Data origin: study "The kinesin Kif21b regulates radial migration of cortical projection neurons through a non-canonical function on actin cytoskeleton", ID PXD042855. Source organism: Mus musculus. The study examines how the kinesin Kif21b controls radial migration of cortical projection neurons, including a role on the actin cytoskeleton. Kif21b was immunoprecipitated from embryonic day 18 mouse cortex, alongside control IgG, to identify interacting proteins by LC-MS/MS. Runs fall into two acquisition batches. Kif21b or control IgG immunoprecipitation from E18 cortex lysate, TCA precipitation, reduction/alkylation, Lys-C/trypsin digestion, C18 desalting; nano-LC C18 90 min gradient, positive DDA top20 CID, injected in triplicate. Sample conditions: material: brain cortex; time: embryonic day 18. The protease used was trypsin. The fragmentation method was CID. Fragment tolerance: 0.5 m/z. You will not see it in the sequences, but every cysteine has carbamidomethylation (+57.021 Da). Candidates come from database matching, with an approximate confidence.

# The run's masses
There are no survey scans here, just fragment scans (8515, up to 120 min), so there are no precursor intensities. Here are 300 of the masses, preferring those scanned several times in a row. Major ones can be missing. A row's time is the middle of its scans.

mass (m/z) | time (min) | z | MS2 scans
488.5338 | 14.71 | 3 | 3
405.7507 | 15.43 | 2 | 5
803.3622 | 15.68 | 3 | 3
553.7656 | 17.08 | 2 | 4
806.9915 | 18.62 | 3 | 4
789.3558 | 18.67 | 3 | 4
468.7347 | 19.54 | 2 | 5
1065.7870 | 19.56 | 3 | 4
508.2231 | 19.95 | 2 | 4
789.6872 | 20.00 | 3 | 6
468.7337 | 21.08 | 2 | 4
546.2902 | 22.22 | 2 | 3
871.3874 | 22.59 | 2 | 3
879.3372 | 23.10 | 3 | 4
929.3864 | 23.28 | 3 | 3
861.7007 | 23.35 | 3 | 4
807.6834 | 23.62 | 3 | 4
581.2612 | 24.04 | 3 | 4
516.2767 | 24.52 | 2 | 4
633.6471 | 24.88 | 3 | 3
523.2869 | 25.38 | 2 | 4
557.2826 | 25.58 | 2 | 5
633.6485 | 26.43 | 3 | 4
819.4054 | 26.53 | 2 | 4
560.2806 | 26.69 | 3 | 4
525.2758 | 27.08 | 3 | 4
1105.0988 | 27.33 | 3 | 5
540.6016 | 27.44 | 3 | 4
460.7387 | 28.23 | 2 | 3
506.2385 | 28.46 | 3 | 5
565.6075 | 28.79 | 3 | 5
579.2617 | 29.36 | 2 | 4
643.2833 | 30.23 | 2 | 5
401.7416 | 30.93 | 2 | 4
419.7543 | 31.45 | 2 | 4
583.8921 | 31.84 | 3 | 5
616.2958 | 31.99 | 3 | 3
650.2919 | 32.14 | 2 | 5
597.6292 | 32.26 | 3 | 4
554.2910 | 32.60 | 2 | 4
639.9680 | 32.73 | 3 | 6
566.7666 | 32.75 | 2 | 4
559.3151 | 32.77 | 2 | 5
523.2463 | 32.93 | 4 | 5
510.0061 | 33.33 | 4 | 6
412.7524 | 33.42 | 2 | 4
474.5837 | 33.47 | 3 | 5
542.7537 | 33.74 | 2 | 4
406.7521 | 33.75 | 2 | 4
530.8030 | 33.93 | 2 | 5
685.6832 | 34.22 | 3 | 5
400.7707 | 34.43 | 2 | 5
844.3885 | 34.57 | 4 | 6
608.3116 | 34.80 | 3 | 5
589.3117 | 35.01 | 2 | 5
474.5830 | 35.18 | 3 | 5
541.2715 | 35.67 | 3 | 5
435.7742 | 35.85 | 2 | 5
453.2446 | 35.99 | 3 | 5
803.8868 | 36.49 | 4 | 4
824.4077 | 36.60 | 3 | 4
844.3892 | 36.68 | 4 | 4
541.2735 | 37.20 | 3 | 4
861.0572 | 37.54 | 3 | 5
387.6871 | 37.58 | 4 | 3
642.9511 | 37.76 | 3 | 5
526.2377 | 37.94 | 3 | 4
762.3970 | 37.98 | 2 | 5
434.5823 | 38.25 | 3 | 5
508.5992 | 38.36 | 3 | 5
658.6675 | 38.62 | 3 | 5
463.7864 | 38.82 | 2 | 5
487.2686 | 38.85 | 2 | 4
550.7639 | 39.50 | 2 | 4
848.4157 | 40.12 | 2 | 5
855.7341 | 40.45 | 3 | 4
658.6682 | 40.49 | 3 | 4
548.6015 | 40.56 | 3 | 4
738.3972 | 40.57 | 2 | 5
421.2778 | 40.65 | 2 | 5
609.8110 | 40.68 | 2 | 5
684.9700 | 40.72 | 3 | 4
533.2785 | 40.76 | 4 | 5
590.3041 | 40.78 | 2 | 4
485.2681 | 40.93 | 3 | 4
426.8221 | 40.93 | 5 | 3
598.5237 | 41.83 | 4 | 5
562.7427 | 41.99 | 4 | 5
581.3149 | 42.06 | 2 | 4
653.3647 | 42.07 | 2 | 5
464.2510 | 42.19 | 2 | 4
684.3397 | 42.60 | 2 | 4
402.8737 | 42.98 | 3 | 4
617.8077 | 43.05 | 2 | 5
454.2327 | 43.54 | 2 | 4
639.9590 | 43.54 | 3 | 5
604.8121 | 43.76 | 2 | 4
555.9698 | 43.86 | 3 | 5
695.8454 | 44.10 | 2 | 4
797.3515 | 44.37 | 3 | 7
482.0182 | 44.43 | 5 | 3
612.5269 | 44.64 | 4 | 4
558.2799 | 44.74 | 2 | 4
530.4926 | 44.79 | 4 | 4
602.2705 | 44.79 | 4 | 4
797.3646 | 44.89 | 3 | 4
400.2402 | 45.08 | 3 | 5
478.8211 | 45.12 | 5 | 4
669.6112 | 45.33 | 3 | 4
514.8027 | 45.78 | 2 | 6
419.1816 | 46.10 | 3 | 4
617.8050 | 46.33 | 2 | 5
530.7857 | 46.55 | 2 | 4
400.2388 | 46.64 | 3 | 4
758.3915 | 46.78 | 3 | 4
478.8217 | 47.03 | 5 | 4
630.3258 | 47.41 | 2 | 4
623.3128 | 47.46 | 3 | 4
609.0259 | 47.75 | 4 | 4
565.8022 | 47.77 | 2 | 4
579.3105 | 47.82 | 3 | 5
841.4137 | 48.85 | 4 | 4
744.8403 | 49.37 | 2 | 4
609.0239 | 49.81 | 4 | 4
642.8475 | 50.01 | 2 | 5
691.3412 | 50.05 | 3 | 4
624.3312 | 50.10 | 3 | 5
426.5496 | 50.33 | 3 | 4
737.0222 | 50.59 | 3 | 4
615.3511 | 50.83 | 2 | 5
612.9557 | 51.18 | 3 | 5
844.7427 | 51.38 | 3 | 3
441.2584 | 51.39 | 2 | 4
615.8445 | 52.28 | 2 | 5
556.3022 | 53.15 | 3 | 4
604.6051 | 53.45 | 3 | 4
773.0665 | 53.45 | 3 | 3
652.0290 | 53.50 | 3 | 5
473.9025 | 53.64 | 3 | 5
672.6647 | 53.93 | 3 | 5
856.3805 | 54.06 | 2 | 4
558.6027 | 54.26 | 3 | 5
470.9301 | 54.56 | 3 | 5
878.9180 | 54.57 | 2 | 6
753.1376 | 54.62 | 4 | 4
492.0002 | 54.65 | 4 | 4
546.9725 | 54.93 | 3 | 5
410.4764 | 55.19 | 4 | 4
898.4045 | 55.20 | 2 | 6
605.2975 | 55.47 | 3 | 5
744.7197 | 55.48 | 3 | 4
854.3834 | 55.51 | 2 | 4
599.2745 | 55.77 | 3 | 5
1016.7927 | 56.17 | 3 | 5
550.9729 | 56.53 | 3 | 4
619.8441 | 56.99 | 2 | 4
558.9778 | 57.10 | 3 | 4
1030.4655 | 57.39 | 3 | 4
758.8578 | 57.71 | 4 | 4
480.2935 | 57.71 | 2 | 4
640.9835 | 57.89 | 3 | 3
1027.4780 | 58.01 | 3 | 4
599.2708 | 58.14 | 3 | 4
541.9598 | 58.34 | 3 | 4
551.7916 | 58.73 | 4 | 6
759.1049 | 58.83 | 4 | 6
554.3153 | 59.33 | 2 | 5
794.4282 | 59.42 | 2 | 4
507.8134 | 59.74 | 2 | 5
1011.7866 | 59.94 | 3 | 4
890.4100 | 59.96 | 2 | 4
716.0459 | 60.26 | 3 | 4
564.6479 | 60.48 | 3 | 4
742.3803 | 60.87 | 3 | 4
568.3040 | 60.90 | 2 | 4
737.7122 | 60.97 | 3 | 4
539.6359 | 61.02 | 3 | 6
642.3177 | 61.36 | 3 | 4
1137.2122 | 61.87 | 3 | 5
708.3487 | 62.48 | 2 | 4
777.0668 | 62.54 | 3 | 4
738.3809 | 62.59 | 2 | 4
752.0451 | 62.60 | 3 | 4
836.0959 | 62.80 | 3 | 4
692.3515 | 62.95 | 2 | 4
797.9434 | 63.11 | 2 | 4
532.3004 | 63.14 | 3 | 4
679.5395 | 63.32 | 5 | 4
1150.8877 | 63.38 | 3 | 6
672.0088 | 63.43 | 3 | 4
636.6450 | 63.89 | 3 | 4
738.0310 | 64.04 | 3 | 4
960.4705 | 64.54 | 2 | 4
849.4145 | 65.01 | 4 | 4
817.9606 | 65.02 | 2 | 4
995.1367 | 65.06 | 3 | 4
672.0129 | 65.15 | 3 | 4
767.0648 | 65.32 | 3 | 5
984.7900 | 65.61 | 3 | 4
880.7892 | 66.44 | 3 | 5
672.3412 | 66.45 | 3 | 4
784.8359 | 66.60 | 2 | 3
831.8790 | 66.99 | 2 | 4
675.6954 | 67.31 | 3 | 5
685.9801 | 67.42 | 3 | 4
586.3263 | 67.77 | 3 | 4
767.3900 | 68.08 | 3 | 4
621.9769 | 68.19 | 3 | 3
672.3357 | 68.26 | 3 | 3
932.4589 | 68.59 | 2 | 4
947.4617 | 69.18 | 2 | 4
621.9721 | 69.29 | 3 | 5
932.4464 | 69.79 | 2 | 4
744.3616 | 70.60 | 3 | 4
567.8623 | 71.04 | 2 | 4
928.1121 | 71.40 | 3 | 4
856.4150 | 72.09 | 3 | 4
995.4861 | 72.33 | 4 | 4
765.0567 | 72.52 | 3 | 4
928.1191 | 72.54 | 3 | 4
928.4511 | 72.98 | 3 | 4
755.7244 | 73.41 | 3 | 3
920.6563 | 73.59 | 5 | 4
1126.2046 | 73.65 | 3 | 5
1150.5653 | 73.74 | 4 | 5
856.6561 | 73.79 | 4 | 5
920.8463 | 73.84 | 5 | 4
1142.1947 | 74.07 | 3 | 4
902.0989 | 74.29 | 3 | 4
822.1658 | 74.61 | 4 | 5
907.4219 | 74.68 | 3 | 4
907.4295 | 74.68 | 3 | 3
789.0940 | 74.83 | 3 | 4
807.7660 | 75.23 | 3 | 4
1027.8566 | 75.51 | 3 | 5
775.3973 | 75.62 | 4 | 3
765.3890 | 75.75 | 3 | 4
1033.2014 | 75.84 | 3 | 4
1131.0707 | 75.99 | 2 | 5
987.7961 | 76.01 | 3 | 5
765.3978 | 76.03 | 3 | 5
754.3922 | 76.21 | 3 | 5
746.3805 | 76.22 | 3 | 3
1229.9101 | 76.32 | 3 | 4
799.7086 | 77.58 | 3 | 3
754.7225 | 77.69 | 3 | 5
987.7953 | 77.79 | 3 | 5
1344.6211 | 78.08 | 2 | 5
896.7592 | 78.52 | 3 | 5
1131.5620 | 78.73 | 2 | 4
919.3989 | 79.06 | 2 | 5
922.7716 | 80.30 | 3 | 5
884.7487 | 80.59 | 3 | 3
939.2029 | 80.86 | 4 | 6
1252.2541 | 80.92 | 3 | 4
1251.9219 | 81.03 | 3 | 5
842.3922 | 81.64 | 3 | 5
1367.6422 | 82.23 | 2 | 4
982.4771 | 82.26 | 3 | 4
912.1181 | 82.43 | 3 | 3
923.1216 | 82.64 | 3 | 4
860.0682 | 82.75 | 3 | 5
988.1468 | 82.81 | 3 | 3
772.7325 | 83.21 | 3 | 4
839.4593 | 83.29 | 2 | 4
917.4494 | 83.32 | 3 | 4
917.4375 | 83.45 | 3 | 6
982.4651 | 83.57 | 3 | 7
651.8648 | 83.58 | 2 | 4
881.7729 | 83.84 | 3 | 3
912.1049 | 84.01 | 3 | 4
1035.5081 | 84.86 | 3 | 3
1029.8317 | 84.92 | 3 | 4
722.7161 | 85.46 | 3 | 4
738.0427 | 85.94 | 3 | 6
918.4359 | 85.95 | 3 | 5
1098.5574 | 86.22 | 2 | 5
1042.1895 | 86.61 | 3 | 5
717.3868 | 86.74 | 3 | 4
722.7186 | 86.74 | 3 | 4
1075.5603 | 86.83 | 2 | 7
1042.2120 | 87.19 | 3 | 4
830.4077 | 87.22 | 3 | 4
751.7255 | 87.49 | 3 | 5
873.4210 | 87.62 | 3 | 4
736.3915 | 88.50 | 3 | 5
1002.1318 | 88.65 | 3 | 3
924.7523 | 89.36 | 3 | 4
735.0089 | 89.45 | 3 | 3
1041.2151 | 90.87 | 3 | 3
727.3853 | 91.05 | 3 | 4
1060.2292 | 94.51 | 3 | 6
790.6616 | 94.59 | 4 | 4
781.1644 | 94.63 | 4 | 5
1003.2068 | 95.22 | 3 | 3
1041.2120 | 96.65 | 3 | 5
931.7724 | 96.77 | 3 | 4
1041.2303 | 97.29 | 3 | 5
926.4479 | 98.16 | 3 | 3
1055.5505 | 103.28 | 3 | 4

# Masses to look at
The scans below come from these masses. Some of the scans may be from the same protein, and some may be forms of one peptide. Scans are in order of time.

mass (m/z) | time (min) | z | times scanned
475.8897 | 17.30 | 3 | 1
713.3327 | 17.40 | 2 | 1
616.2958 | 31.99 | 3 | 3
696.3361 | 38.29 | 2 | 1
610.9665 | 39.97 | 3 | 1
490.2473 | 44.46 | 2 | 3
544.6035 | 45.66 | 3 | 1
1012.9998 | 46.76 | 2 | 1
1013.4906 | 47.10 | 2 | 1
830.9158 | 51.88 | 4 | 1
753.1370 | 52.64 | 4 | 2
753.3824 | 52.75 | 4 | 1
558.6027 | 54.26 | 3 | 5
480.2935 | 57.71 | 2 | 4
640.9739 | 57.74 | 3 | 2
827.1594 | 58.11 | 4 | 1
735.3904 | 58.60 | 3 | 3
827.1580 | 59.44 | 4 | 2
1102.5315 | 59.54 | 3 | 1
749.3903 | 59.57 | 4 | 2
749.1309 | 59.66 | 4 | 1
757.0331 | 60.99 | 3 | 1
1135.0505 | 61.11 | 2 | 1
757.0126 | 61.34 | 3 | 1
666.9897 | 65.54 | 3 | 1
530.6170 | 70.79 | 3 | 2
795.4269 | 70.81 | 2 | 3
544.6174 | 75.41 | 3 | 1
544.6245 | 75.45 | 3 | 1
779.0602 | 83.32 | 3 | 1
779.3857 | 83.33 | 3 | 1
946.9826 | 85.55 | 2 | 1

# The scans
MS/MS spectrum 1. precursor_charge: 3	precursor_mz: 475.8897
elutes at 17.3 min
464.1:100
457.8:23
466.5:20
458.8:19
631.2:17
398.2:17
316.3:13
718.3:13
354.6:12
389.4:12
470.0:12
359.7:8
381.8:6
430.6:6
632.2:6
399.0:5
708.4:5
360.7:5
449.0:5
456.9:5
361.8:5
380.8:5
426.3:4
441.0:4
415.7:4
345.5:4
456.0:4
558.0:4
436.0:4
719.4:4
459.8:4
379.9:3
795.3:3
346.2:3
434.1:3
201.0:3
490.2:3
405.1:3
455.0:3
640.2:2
Peptide: EHLQAESPEEEK 99%
Identified fragments:
631.2 → y5
398.2 → b7 2+
316.3 → y5 2+
718.3 → y6
354.6 → b6 2+
389.4 → b7-H2O 2+
470.0 → precursor-H2O 3+
359.7 → y6 2+
632.2 → y5 13C
708.4 → b6
719.4 → y6 13C
795.3 → b7
490.2 → b4-H2O
405.1 → y3

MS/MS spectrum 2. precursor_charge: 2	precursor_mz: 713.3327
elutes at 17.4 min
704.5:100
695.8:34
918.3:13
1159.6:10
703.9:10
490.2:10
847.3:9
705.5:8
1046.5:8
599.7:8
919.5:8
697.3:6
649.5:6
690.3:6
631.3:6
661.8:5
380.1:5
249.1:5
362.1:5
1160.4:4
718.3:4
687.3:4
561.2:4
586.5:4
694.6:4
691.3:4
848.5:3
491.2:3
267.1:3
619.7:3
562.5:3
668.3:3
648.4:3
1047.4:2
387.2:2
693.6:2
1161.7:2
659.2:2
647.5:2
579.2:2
Peptide: EHLQAESPEEEK 99%
Identified fragments:
704.5 → precursor-H2O 2+
918.3 → y8
1159.6 → y10
490.2 → b4-H2O
847.3 → y7
1046.5 → y9
919.5 → y8 13C
690.3 → b6-H2O
631.3 → y5
380.1 → b3
249.1 → b2-H2O
362.1 → b3-H2O
718.3 → y6
561.2 → b5-H2O
848.5 → y7 13C
267.1 → b2
1047.4 → y9 13C
387.2 → y3-H2O
579.2 → b5

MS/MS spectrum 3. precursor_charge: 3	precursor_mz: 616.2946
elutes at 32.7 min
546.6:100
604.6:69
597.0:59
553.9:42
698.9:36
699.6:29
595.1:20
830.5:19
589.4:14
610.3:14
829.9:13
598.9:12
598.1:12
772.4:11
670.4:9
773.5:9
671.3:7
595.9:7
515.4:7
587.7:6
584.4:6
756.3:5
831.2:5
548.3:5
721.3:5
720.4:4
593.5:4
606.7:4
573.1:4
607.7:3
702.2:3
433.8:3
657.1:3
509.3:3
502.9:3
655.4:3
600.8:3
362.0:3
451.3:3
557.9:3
Peptide: STDM[+15.9949]GFTPPSSPPTRPR 90%
Identified fragments:
546.6 → y10 2+
597.0 → y11 2+
553.9 → y15 3+ or b11-H2O 2+
698.9 → y13 2+
610.3 → precursor-H2O 3+
829.9 → y15 2+
772.4 → y14 2+
670.4 → y12 2+
756.3 → b7
655.4 → b6
451.3 → b4

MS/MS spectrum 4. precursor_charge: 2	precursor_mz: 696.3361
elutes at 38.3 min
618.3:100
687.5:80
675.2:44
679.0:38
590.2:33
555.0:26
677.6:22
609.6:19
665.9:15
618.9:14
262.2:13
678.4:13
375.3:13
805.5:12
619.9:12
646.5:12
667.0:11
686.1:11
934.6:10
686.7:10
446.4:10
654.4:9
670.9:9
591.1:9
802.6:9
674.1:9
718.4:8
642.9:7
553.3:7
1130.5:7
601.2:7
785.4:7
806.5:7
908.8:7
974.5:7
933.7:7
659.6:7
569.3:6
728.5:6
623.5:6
Peptide: [+43.0058]-LTSNQSQGSALDK 85%
Identified fragments:
618.3 → y12 2+
687.5 → precursor-H2O 2+
590.2 → y6
609.6 → y12-H2O 2+
262.2 → y2
375.3 → y3
805.5 → y8
446.4 → y4
591.1 → y6 13C
802.6 → b7
718.4 → y7
1130.5 → b11
785.4 → b7-NH3
806.5 → y8 13C
933.7 → y9
569.3 → b5-H2O

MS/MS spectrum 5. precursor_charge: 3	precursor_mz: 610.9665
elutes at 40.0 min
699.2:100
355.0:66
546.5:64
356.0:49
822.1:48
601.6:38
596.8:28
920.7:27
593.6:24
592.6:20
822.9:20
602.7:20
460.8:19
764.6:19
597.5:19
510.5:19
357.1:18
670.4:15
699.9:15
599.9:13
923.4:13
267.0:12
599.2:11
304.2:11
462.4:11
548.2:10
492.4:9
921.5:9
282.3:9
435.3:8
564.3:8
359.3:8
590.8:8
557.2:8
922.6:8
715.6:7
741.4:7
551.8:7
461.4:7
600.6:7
Against scan 3, the neutral mass is about 15.98 Da lighter. Shared peaks include scan 3's y10 2+, y11 2+, y12 2+ and y13 2+. Shifted by that mass, divided by the ion's charge: that scan's b4 to 435.3, y14 2+ to 764.6, y15 2+ to 822.1.
Peptide: STDMGFTPPSSPPTRPR 90%
Identified fragments:
699.2 → y13 2+
546.5 → y10 2+
822.1 → y15 2+
596.8 → y11 2+
764.6 → y14 2+
670.4 → y12 2+
304.2 → b3
435.3 → b4

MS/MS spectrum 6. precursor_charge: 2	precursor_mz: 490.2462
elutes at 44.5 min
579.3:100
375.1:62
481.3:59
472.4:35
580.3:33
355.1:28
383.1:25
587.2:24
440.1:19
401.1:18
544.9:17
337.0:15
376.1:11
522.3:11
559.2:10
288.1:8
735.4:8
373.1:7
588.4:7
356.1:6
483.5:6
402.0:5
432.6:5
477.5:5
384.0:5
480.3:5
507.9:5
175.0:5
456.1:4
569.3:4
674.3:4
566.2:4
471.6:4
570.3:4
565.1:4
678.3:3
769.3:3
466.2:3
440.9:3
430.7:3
Peptide: EDGVGFSIR 99%
Identified fragments:
579.3 → y5
375.1 → y3
481.3 → precursor-H2O 2+
580.3 → y5 13C
383.1 → b4-H2O
587.2 → b6-H2O
440.1 → b5-H2O
401.1 → b4
376.1 → y3 13C
522.3 → y4
288.1 → y2
735.4 → y7
373.1 → a4
588.4 → b6-H2O 13C
402.0 → b4 13C
384.0 → b4-H2O 13C
175.0 → y1
674.3 → b7-H2O
678.3 → y6
440.9 → b5-H2O 13C

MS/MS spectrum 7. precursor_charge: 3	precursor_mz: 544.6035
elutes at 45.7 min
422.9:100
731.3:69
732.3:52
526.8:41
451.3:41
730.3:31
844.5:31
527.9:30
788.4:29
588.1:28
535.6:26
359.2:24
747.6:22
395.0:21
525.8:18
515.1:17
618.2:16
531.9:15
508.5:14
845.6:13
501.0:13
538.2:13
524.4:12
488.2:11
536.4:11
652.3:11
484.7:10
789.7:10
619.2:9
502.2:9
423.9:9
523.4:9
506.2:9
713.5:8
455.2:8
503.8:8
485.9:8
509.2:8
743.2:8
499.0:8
Peptide: AVSAECLGPPLDSSTK 90%
Identified fragments:
422.9 → y8 2+
731.3 → b7 or y14 2+
451.3 → y9 2+
844.5 → y8
788.4 → b8
588.1 → y11 2+
395.0 → b8 2+
845.6 → y8 13C
652.3 → y12 2+
743.2 → b15 2+
499.0 → y10-H2O 2+

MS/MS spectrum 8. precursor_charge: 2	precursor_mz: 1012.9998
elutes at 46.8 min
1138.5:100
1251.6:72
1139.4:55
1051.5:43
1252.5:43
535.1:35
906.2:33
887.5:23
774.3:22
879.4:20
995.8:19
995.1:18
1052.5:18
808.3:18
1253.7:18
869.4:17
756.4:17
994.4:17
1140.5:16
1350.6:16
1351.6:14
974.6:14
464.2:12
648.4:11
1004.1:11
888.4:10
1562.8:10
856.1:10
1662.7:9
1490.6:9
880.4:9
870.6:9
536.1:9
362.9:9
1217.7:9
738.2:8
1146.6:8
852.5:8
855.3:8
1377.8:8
Peptide: TLTSSGQVISGDACIATSTR 99%
Identified fragments:
1138.5 → y11
1251.6 → y12
1139.4 → y11 13C
1051.5 → y10
1252.5 → y12 13C
535.1 → y5
906.2 → y18 2+
887.5 → b9
774.3 → b8
879.4 → y8
1052.5 → y10 13C
808.3 → y7
869.4 → b9-H2O
756.4 → b8-H2O
994.4 → y9
1350.6 → y13
1351.6 → y13 13C
974.6 → b10
464.2 → y4
648.4 → y6
1004.1 → precursor-H2O 2+
888.4 → b9 13C
1662.7 → b17
1490.6 → b15
880.4 → y8 13C
870.6 → b9-H2O 13C
536.1 → y5 13C
1217.7 → b13
1146.6 → b12
855.3 → y17 2+
1377.8 → b14

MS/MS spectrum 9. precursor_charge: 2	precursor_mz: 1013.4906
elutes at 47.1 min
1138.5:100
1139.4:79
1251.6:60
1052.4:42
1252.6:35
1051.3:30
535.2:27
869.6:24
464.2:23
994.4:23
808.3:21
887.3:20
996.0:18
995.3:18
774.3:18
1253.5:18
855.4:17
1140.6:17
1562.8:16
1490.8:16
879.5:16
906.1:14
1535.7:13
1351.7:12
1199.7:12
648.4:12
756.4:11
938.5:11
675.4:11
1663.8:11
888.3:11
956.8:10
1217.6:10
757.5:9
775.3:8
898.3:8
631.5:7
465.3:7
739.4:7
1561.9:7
Peptide: TLTSSGQVISGDACIATSTR selected as M+1 90%
Identified fragments:
1138.5 → y11
1139.4 → y11 13C
1251.6 → y12
1252.6 → y12 13C
1051.3 → y10
535.2 → y5
464.2 → y4
994.4 → y9
808.3 → y7
887.3 → b9
995.3 → y9 13C
774.3 → b8
855.4 → y17 2+
879.5 → y8
906.1 → y18 2+
1535.7 → y15
648.4 → y6
756.4 → b8-H2O
675.4 → b7
888.3 → b9 13C
1217.6 → b13
775.3 → b8 13C
465.3 → y4 13C
1561.9 → b16

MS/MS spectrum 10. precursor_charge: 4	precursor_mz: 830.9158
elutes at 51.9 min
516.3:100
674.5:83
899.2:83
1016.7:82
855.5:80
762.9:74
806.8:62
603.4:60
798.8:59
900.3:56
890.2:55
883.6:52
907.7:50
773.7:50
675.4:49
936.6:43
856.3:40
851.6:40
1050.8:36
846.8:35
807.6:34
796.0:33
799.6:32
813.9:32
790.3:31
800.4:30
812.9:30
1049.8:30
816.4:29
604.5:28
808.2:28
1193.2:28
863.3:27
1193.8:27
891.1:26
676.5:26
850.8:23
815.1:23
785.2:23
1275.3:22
Peptide: AITSAQGEHQINQM[+15.9949]ALSPSGSM[+15.9949]LYVASGNAVR 90%
Identified fragments:
516.3 → y5
674.5 → y7
855.5 → b16 2+ or y24 3+
806.8 → y16 2+
603.4 → y6
773.7 → y8
936.6 → y9
1049.8 → y10
604.5 → y6 13C
1193.2 → b23 2+
863.3 → y17 2+

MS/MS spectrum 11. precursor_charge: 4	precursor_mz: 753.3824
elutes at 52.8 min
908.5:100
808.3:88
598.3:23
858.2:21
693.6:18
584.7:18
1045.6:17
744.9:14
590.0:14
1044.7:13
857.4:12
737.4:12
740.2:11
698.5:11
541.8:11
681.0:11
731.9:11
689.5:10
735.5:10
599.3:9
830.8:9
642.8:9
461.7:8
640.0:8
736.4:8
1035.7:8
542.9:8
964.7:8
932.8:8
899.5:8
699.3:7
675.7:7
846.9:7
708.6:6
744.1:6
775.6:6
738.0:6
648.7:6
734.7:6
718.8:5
Peptide: LTGHIGPVM[+15.9949]CLTVTQTSNQHDLVVTGSK selected as M+1 55% or LTGHIGPVM[+15.9949]CLTVTQ[+0.9840]TSNQHDLVVTGSK 20% or LTGHIGPVM[+15.9949]CLTVTQTSNQ[+0.9840]HDLVVTGSK 5%
Identified fragments (first sequence):
808.3 → y15 2+
598.3 → b11 2+
693.6 → y13 2+
1044.7 → y19 2+
857.4 → y16 2+
698.5 → b13 2+
541.8 → b10 2+
642.8 → y12 2+
461.7 → b9 2+
1035.7 → y19-H2O 2+
775.6 → b8

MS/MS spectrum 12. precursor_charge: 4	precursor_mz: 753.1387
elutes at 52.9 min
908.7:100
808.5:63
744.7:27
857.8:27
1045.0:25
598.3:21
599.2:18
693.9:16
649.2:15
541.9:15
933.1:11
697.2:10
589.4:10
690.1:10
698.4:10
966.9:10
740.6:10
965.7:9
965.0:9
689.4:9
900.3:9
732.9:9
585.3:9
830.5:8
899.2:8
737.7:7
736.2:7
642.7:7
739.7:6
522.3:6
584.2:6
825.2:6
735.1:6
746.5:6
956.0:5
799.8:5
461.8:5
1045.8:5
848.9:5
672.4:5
Peptide: LTGHIGPVM[+15.9949]CLTVTQTSNQHDLVVTGSK 90%
Identified fragments:
857.8 → y16 2+
1045.0 → y19 2+
598.3 → b11 2+
649.2 → b12 2+
541.9 → b10 2+
698.4 → b13 2+
522.3 → b5
461.8 → b9 2+

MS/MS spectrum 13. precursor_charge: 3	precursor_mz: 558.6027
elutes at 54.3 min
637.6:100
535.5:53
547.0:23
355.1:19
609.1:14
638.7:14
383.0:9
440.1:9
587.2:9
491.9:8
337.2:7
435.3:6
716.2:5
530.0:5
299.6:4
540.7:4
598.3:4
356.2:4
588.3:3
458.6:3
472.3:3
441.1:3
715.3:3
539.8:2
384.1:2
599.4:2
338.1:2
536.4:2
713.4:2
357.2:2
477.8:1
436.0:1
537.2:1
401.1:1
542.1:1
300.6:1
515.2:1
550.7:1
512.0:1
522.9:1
Peptide: EDGVGFSIRDPYYR 99%
Identified fragments:
637.6 → y10 2+
535.5 → y8 2+
609.1 → y9 2+
383.0 → b4-H2O
440.1 → b5-H2O
587.2 → b6-H2O or b11 2+
491.9 → y7 2+
598.3 → y4
441.1 → b5-H2O 13C
715.3 → y12 2+
384.1 → b4-H2O 13C
599.4 → y4 13C

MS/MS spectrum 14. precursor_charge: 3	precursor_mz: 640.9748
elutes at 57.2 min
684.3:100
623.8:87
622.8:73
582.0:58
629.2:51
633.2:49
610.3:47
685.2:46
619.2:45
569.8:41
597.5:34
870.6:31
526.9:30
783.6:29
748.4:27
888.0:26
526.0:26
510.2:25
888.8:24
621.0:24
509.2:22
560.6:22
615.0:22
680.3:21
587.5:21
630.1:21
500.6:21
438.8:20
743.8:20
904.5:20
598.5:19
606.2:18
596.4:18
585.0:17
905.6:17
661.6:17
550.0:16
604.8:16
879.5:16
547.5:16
Peptide: YCSHSGLVFSVSSSYIK 99%
Identified fragments:
684.3 → y6
685.2 → y6 13C
619.2 → b11 2+
569.8 → b10 2+
597.5 → y5
870.6 → y8
783.6 → y7
888.0 → b16 2+
510.2 → y4
904.5 → b8

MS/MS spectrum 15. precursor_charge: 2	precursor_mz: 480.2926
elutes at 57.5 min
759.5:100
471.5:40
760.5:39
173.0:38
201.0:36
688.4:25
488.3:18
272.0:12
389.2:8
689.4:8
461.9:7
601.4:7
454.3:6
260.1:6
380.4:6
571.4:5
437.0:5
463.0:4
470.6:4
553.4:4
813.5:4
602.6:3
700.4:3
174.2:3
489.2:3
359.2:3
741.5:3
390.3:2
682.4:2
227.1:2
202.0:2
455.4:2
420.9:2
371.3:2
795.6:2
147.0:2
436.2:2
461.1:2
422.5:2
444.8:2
Peptide: SLASLVEIK 99%
Identified fragments:
759.5 → y7
471.5 → precursor-H2O 2+
760.5 → y7 13C
173.0 → a2
201.0 → b2
688.4 → y6
488.3 → y4
272.0 → b3
389.2 → y3
689.4 → y6 13C
601.4 → y5
454.3 → b5-H2O
260.1 → y2
380.4 → y7 2+
571.4 → b6
437.0 → y8 2+
553.4 → b6-H2O
813.5 → b8
602.6 → y5 13C
700.4 → b7
489.2 → y4 13C
359.2 → b4
741.5 → y7-H2O
390.3 → y3 13C
682.4 → b7-H2O
455.4 → b5-H2O 13C
795.6 → b8-H2O

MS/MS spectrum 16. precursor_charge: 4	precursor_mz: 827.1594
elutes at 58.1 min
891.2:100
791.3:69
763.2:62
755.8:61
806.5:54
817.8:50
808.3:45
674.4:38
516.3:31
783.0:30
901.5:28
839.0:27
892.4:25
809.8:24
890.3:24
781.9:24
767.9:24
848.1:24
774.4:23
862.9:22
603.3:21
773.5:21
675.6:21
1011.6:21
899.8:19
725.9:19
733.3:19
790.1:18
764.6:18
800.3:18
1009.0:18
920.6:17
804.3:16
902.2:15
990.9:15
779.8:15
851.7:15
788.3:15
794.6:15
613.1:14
Peptide: AITSAQGEHQINQMALSPSGSM[+15.9949]LYVASGNAVR selected as M+1 30% or AITSAQGEHQIN[+0.9840]QMALSPSGSM[+15.9949]LYVASGNAVR 15% or AITSAQGEHQ[+0.9840]INQMALSPSGSM[+15.9949]LYVASGNAVR 15% or AITSAQ[+0.9840]GEHQINQMALSPSGSM[+15.9949]LYVASGNAVR 15%
Identified fragments (first sequence):
891.2 → b17 2+
791.3 → b15 2+
763.2 → y15 2+
755.8 → b14 2+
806.5 → y16 2+
674.4 → y7
516.3 → y5
862.9 → y17 2+
603.3 → y6
773.5 → y8
675.6 → y7 13C
1011.6 → b20 2+

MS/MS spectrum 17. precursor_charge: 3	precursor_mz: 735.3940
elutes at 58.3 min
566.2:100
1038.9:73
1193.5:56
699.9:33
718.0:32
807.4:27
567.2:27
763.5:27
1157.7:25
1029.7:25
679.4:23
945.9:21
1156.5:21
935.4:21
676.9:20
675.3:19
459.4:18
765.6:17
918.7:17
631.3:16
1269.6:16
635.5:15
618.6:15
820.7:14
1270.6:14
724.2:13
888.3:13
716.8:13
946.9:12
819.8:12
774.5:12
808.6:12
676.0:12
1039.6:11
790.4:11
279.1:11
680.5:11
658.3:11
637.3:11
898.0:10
Peptide: KWDLDQQELIQQIPNAHK 99%
Identified fragments:
566.2 → y5
1038.9 → y17 2+
807.4 → y7
567.2 → y5 13C
763.5 → b12 2+
1029.7 → b17 2+ or y17-H2O 2+
679.4 → y6
945.9 → y16 2+
1156.5 → b9
935.4 → y8
1269.6 → b10
635.5 → b10 2+
1270.6 → b10 13C
888.3 → y15 2+
819.8 → b13 2+
790.4 → y7-NH3
680.5 → y6 13C
658.3 → b5

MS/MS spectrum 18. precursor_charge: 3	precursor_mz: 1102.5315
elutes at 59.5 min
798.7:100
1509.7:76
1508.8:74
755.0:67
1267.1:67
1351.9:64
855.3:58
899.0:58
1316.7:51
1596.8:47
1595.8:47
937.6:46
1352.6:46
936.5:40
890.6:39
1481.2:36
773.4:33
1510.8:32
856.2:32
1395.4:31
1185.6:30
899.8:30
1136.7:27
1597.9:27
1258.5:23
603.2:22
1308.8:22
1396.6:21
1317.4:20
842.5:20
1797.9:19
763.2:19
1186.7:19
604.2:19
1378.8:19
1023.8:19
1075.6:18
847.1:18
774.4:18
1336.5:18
Peptide: AITSAQGEHQINQ[+0.9840]M[+15.9949]ALSPSGSMLYVASGNAVR 30% or AITSAQGEHQIN[+0.9840]QM[+15.9949]ALSPSGSMLYVASGNAVR 25% or AITSAQ[+0.9840]GEHQINQM[+15.9949]ALSPSGSMLYVASGNAVR 5% or AITSAQGEHQ[+0.9840]INQM[+15.9949]ALSPSGSMLYVASGNAVR 5%
These differ only in where the modification sits.
Identified fragments (first sequence):
798.7 → y16 2+
1509.7 → b14-NH3
1508.8 → y15
1267.1 → b24 2+
855.3 → y17 2+
1316.7 → b25 2+
1596.8 → y16 13C
1595.8 → y16
1352.6 → b26 2+
936.5 → y9
890.6 → y18 2+
1481.2 → b29 2+
773.4 → y8
1395.4 → b27 2+
1185.6 → b23 2+
899.8 → b17 2+
1136.7 → b11
1258.5 → b24-H2O 2+ or b24-NH3 2+
603.2 → y6
1797.9 → b17
847.1 → b16-H2O 2+
774.4 → y8 13C

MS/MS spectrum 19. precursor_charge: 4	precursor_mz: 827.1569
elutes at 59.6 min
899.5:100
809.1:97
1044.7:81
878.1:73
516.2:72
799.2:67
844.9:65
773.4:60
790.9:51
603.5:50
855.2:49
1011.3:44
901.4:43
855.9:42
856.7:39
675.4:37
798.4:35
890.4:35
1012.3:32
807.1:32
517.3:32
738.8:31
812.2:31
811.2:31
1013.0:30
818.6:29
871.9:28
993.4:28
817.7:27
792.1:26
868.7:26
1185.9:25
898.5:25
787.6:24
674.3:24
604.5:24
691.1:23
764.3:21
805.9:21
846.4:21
Peptide: AITSAQGEHQIN[+0.9840]QM[+15.9949]ALSPSGSMLYVASGNAVR 20% or AITSAQGEHQINQ[+0.9840]M[+15.9949]ALSPSGSMLYVASGNAVR 20% or AITSAQ[+0.9840]GEHQINQM[+15.9949]ALSPSGSMLYVASGNAVR 20% or AITSAQGEHQ[+0.9840]INQM[+15.9949]ALSPSGSMLYVASGNAVR 20%
These differ only in where the modification sits.
Identified fragments (first sequence):
899.5 → b17 2+
516.2 → y5
773.4 → y8
603.5 → y6
855.2 → y17 2+
855.9 → b16 2+
798.4 → y16 2+
890.4 → y18 2+
517.3 → y5 13C
1185.9 → b23 2+
674.3 → y7
604.5 → y6 13C
764.3 → b14 2+

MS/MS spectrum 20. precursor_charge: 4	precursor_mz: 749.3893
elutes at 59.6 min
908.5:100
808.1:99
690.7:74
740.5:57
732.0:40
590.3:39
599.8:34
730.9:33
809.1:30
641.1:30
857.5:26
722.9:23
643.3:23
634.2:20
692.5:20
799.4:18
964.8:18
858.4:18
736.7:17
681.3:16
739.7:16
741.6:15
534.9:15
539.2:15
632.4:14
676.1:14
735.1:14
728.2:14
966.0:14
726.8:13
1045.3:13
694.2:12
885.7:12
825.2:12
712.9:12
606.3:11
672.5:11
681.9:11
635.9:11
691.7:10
Peptide: LTGHIGPVMCLTVTQTSN[+0.9840]QHDLVVTGSK 35% or LTGHIGPVMCLTVTQTSNQ[+0.9840]HDLVVTGSK 30% or LTGHIGPVMCLTVTQTSNQHDLVVTGSK selected as M+1 15% or LTGHIGPVMCLTVTQ[+0.9840]TSNQHDLVVTGSK 5%
Identified fragments (first sequence):
908.5 → y17 2+
690.7 → b13 2+
732.0 → b14-H2O 2+
590.3 → y6
599.8 → y11 2+
641.1 → b12 2+
1045.3 → y19 2+

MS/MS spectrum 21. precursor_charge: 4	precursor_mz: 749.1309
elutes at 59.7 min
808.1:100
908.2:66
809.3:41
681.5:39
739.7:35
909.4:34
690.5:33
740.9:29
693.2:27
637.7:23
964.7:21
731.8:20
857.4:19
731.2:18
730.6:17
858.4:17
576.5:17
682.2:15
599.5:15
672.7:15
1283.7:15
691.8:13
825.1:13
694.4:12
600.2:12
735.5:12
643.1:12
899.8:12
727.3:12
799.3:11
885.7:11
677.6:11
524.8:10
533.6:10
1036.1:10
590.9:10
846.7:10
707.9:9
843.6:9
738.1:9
Peptide: LTGHIGPVMCLTVTQTSNQHDLVVTGSK 90%
Identified fragments:
808.1 → y15 2+
908.2 → y17 2+
690.5 → b13 2+
964.7 → y18 2+
731.8 → b14-H2O 2+
857.4 → y16 2+
599.5 → y11 2+
643.1 → y12 2+

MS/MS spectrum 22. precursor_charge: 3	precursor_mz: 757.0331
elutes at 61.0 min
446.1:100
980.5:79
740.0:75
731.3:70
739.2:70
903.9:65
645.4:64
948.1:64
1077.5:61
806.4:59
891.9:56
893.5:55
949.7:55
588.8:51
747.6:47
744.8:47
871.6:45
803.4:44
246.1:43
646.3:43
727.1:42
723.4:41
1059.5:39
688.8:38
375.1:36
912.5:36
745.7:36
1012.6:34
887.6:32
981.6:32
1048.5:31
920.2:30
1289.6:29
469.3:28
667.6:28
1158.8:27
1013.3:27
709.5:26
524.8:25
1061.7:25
Peptide: EELDSTDTSVVISSCSLAEAR 99%
Identified fragments:
446.1 → y4
980.5 → y9
645.4 → b12 2+
948.1 → b18 2+
1077.5 → b10
806.4 → y7
891.9 → y17 2+
893.5 → y8
949.7 → y18 2+
588.8 → b11 2+
803.4 → b15-H2O 2+
246.1 → y2
723.4 → b14-H2O 2+
688.8 → b13 2+
375.1 → y3
912.5 → b17 2+
1012.6 → b19 2+
981.6 → y9 13C
1289.6 → b12
469.3 → b4-H2O
1061.7 → y20-H2O 2+

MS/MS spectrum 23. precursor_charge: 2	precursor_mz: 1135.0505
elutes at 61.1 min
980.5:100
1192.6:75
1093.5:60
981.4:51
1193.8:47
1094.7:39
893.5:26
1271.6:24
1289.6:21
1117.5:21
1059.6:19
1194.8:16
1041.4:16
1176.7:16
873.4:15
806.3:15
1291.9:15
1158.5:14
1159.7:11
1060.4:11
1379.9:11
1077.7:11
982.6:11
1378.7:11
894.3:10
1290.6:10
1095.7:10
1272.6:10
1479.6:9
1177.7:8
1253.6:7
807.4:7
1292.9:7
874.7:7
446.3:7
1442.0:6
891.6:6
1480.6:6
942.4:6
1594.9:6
Same neutral mass as scan 22, in a different charge state and at about the same time. The peaks in common include that scan's b10, b12, y4, y7, y8 and y9.
Peptide: EELDSTDTSVVISSCSLAEAR 99%
Identified fragments:
980.5 → y9
1192.6 → y11
1093.5 → y10
981.4 → y9 13C
1193.8 → y11 13C
1094.7 → y10 13C
893.5 → y8
1271.6 → b12-H2O
1289.6 → b12
1059.6 → b10-H2O
1176.7 → b11
873.4 → b8-H2O
806.3 → y7
1291.9 → y12
1158.5 → b11-H2O
1159.7 → b11-H2O 13C
1060.4 → b10-H2O 13C
1077.7 → b10
1378.7 → y13
1290.6 → b12 13C
1272.6 → b12-H2O 13C
1479.6 → y14
1177.7 → b11 13C
807.4 → y7 13C
1292.9 → y12 13C
446.3 → y4
891.6 → b8
1480.6 → y14 13C
1594.9 → y15

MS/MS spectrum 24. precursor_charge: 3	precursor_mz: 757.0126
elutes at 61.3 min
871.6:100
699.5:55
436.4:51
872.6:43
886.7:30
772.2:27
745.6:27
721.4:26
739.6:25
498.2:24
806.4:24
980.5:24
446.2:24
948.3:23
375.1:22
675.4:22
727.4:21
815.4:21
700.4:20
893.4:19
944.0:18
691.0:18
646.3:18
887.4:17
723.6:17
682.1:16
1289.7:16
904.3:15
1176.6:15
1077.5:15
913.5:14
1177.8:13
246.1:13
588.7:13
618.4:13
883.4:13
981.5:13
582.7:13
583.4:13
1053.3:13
Same precursor as scan 22 and at about the same time. The peaks in common include scan 22's b12, b18 2+, y2, y3, y4, y7, y8 and y9.
Peptide: EELDSTDTSVVISSCSLAEAR 99%
Identified fragments:
772.2 → b7-H2O
806.4 → y7
980.5 → y9
446.2 → y4
948.3 → b18 2+
375.1 → y3
675.4 → b6
893.4 → y8
646.3 → y6 or y12 2+
723.6 → b14-H2O 2+
1289.7 → b12
1176.6 → b11
1077.5 → b10
246.1 → y2
588.7 → b11 2+
981.5 → y9 13C

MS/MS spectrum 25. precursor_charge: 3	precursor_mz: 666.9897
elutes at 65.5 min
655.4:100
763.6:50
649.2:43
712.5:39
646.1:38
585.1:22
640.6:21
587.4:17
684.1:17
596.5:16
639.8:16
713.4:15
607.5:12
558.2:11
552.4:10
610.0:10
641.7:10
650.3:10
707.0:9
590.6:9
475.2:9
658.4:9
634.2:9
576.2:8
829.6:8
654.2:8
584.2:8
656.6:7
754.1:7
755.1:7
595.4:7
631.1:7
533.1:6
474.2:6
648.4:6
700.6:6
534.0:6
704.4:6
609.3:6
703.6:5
Peptide: [-17.0265]-QTDM[+15.9949]TGSSQNHLLLDALR 99%
Identified fragments:
763.6 → b14 2+
712.5 → y13 2+
640.6 → y11 2+
587.4 → y5
684.1 → y12 2+
558.2 → b5-H2O or y15 3+
707.0 → b13 2+
475.2 → b4
576.2 → b5
533.1 → y9 2+
474.2 → y4
700.6 → y6

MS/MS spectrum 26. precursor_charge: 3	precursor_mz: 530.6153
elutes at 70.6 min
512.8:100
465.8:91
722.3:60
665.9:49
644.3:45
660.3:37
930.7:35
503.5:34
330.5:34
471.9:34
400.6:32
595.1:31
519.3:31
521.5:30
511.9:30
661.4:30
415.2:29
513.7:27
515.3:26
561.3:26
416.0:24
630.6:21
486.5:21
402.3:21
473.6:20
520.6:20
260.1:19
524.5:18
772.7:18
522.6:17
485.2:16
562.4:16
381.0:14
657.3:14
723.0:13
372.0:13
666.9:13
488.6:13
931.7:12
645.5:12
Peptide: M[+15.9949]WNLVTGQEIAALK 90% or MW[+15.9949]NLVTGQEIAALK 5%
These differ only in where the modification sits.
Identified fragments (first sequence):
465.8 → y9 2+
722.3 → b13 2+ or y13 2+
665.9 → b12 2+
644.3 → y6
660.3 → b5
400.6 → b7-H2O 2+
595.1 → b10 2+
415.2 → y8 2+
515.3 → y5
561.3 → b4
630.6 → b11 2+
402.3 → y4
473.6 → b8 2+
260.1 → y2
645.5 → y6 13C

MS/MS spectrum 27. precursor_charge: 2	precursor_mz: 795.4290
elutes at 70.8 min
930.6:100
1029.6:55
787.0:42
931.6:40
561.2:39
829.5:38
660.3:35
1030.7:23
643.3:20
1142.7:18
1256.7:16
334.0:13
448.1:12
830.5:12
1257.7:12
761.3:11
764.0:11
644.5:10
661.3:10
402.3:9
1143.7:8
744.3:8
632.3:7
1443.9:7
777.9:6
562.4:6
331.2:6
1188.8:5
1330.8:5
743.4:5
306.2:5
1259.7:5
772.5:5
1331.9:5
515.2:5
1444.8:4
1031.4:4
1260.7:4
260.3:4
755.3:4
Same neutral mass as scan 26, in a different charge state and at about the same time. Shared peaks include that scan's b4, b5, y2 and y4.
Peptide: M[+15.9949]WNLVTGQEIAALK 95%
Identified fragments:
930.6 → y9
1029.6 → y10
931.6 → y9 13C
561.2 → b4
829.5 → y8
660.3 → b5
1030.7 → y10 13C
643.3 → b5-NH3
1142.7 → y11
1256.7 → y12
334.0 → b2
448.1 → b3
830.5 → y8 13C
1257.7 → y12 13C
761.3 → b6
661.3 → b5 13C
402.3 → y4
1143.7 → y11 13C
744.3 → b6-NH3
632.3 → a5
1443.9 → b13
331.2 → y3
1188.8 → b10
1330.8 → b12
743.4 → b6-H2O
306.2 → a2
1259.7 → b11
772.5 → y7
1331.9 → b12 13C
1444.8 → b13 13C
1260.7 → b11 13C
260.3 → y2

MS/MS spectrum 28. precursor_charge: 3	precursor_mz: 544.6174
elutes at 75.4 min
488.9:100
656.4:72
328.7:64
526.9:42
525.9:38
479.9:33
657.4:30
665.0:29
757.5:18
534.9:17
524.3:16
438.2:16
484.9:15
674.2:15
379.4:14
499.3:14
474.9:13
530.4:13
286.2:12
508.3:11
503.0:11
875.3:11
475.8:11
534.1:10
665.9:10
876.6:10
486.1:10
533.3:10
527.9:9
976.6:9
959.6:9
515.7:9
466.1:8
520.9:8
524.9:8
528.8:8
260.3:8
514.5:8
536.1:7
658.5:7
Peptide: VWNVDNFTPIGEIK 90%
Identified fragments:
488.9 → b8 2+
656.4 → y6
328.7 → y6 2+
479.9 → b8-H2O 2+
657.4 → y6 13C
665.0 → y12-H2O 2+
757.5 → y7
438.2 → b7 2+
674.2 → y12 2+
379.4 → y7 2+
499.3 → b4
286.2 → b2
875.3 → b7
260.3 → y2

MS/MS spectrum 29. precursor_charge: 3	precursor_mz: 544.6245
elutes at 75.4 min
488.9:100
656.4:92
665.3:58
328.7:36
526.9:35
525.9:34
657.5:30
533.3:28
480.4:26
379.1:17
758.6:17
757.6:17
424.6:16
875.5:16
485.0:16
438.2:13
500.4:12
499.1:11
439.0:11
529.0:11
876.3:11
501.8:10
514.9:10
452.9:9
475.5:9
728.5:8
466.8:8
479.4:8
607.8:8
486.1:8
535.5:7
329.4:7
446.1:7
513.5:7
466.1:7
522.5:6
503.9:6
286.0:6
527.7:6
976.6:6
Same precursor as scan 28 and at about the same time. Recurring here: scan 28's b4, b7, b7 2+, b8 2+, y6, y6 2+, y7 and y7 2+.
Peptide: VWNVDNFTPIGEIK 90%
Identified fragments:
488.9 → b8 2+
656.4 → y6
328.7 → y6 2+
657.5 → y6 13C
379.1 → y7 2+
757.6 → y7
875.5 → b7
438.2 → b7 2+
499.1 → b4
876.3 → b7 13C
452.9 → y8 2+
728.5 → b6
607.8 → y11-H2O 2+
446.1 → y4
286.0 → b2
976.6 → b8

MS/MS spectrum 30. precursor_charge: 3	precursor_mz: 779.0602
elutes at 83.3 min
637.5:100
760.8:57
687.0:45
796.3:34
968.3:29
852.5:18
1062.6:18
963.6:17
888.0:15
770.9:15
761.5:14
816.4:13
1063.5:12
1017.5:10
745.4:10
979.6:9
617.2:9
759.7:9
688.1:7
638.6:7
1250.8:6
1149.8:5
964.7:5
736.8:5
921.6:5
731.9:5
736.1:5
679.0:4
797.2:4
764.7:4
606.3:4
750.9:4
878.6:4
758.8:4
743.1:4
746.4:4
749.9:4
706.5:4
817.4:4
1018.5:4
Peptide: DWVCALAFVPGRPM[+15.9949]LLSACR 98%
Identified fragments:
637.5 → y11 2+
760.8 → y13 2+
687.0 → b12 2+ or y12 2+
796.3 → y14 2+
968.3 → y17 2+
852.5 → y15 2+
1062.6 → b9
963.6 → y8
888.0 → y16 2+
816.4 → b7
1063.5 → b9 13C
1017.5 → y18 2+
745.4 → b6
964.7 → y8 13C
606.3 → y5
746.4 → b6 13C
817.4 → b7 13C

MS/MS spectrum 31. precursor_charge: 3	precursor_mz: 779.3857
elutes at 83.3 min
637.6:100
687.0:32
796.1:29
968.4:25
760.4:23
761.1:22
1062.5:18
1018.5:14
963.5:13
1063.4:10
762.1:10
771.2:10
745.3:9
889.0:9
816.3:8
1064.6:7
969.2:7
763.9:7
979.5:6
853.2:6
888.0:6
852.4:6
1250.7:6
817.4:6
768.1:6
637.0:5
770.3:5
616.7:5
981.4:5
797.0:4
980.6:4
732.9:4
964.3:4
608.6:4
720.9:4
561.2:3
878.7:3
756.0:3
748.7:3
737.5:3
Peptide: DWVCALAFVPGRPM[+15.9949]LLSACR selected as M+1 65% or DWVCALAFVP[+15.9949]GRPMLLSACR selected as M+1 20% or DWVCALAFVPGRP[+15.9949]MLLSACR selected as M+1 5%
These differ only in where the modification sits.
Identified fragments (first sequence):
637.6 → y11 2+
687.0 → y12 2+ or b12 2+
796.1 → y14 2+
968.4 → y17 2+
760.4 → y13 2+
1062.5 → b9
963.5 → y8
1063.4 → b9 13C
745.3 → b6
816.3 → b7
888.0 → y16 2+
852.4 → y15 2+
964.3 → y8 13C
561.2 → b4

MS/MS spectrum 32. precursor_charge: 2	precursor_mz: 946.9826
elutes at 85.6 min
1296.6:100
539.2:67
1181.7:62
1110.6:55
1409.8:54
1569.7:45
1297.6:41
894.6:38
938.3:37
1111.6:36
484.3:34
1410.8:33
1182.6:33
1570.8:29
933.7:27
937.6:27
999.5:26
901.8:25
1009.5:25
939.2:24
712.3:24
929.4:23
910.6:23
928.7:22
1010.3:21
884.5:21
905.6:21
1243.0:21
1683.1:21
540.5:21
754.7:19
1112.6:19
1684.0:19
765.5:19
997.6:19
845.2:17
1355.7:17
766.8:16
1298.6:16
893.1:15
Peptide: PILCLDATDELLFTGSK 99%
Identified fragments:
1296.6 → y12
539.2 → y5
1181.7 → y11
1110.6 → y10
1409.8 → y13
1569.7 → y14
1297.6 → y12 13C
894.6 → y8
938.3 → precursor-H2O 2+
1111.6 → y10 13C
484.3 → b4
1410.8 → y13 13C
1182.6 → y11 13C
1570.8 → y14 13C
999.5 → b9
1009.5 → y9
712.3 → b6
884.5 → b8
765.5 → y7

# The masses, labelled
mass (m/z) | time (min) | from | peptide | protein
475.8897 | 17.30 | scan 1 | EHLQAESPEEEK | Kif21b
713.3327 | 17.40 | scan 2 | EHLQAESPEEEK | Kif21b
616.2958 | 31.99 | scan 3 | STDM[+15.9949]GFTPPSSPPTRPR | Kif21b
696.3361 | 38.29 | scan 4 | [+43.0058]-LTSNQSQGSALDK | Kif21b
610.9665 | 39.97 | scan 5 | STDMGFTPPSSPPTRPR | Kif21b
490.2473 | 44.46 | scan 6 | EDGVGFSIR | Kif21b
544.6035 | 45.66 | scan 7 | AVSAECLGPPLDSSTK | Kif21b
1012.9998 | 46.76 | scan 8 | TLTSSGQVISGDACIATSTR | Kif21b
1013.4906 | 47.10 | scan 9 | TLTSSGQVISGDACIATSTR selected as M+1 | Kif21b
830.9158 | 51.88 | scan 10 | AITSAQGEHQINQM[+15.9949]ALSPSGSM[+15.9949]LYVASGNAVR | Kif21b
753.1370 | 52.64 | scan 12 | LTGHIGPVM[+15.9949]CLTVTQTSNQHDLVVTGSK | Kif21b
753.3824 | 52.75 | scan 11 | LTGHIGPVM[+15.9949]CLTVTQTSNQHDLVVTGSK selected as M+1 (uncertain) | Kif21b, if the peptide is right
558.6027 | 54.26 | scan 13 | EDGVGFSIRDPYYR | Kif21b
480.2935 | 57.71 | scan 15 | SLASLVEIK | Kif21b
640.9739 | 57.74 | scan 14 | YCSHSGLVFSVSSSYIK | Kif21b
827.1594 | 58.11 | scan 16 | AITSAQGEHQINQMALSPSGSM[+15.9949]LYVASGNAVR selected as M+1 (only a guess) | Kif21b, if the peptide is right
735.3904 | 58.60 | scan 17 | KWDLDQQELIQQIPNAHK | Kif21b
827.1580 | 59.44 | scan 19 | AITSAQGEHQIN[+0.9840]QM[+15.9949]ALSPSGSMLYVASGNAVR (only a guess) | Kif21b, if the peptide is right
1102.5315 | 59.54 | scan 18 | AITSAQGEHQINQ[+0.9840]M[+15.9949]ALSPSGSMLYVASGNAVR (only a guess) | Kif21b, if the peptide is right
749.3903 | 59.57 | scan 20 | LTGHIGPVMCLTVTQTSN[+0.9840]QHDLVVTGSK (modification uncertain) | Kif21b
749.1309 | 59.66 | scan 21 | LTGHIGPVMCLTVTQTSNQHDLVVTGSK | Kif21b
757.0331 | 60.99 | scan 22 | EELDSTDTSVVISSCSLAEAR | Kif21b
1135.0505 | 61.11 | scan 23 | EELDSTDTSVVISSCSLAEAR | Kif21b
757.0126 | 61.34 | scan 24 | EELDSTDTSVVISSCSLAEAR | Kif21b
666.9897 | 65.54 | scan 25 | [-17.0265]-QTDM[+15.9949]TGSSQNHLLLDALR | Kif21b
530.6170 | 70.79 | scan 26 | M[+15.9949]WNLVTGQEIAALK (site uncertain) | Kif21b
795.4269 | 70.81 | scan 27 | M[+15.9949]WNLVTGQEIAALK | Kif21b
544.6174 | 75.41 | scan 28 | VWNVDNFTPIGEIK | Kif21b
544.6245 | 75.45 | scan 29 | VWNVDNFTPIGEIK | Kif21b
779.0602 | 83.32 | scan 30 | DWVCALAFVPGRPM[+15.9949]LLSACR | Kif21b
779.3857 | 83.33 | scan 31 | DWVCALAFVPGRPM[+15.9949]LLSACR selected as M+1 (site uncertain) | Kif21b
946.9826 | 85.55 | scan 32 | PILCLDATDELLFTGSK | Kif21b

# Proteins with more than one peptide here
- Scans 1, 2, 3, 4, 5, 6, 7, 8, 9, 10, 12, 13, 14, 15, 17, 20, 21, 22, 23, 24, 25, 26, 27, 28, 29, 30, 31 and 32: 18 peptides of Kinesin-like protein KIF21B (Kif21b, Q9QXL1). These scans cover residues 963-974, 1012-1032, 1065-1082, 1148-1163, 1168-1190, 1233-1249, 1258-1270, 1312-1328, 1334-1347, 1358-1374, 1387-1438, 1451-1478, 1530-1567 and 1573-1586 of its 1668 residues. Scans 11, 16, 18 and 19 may belong here too.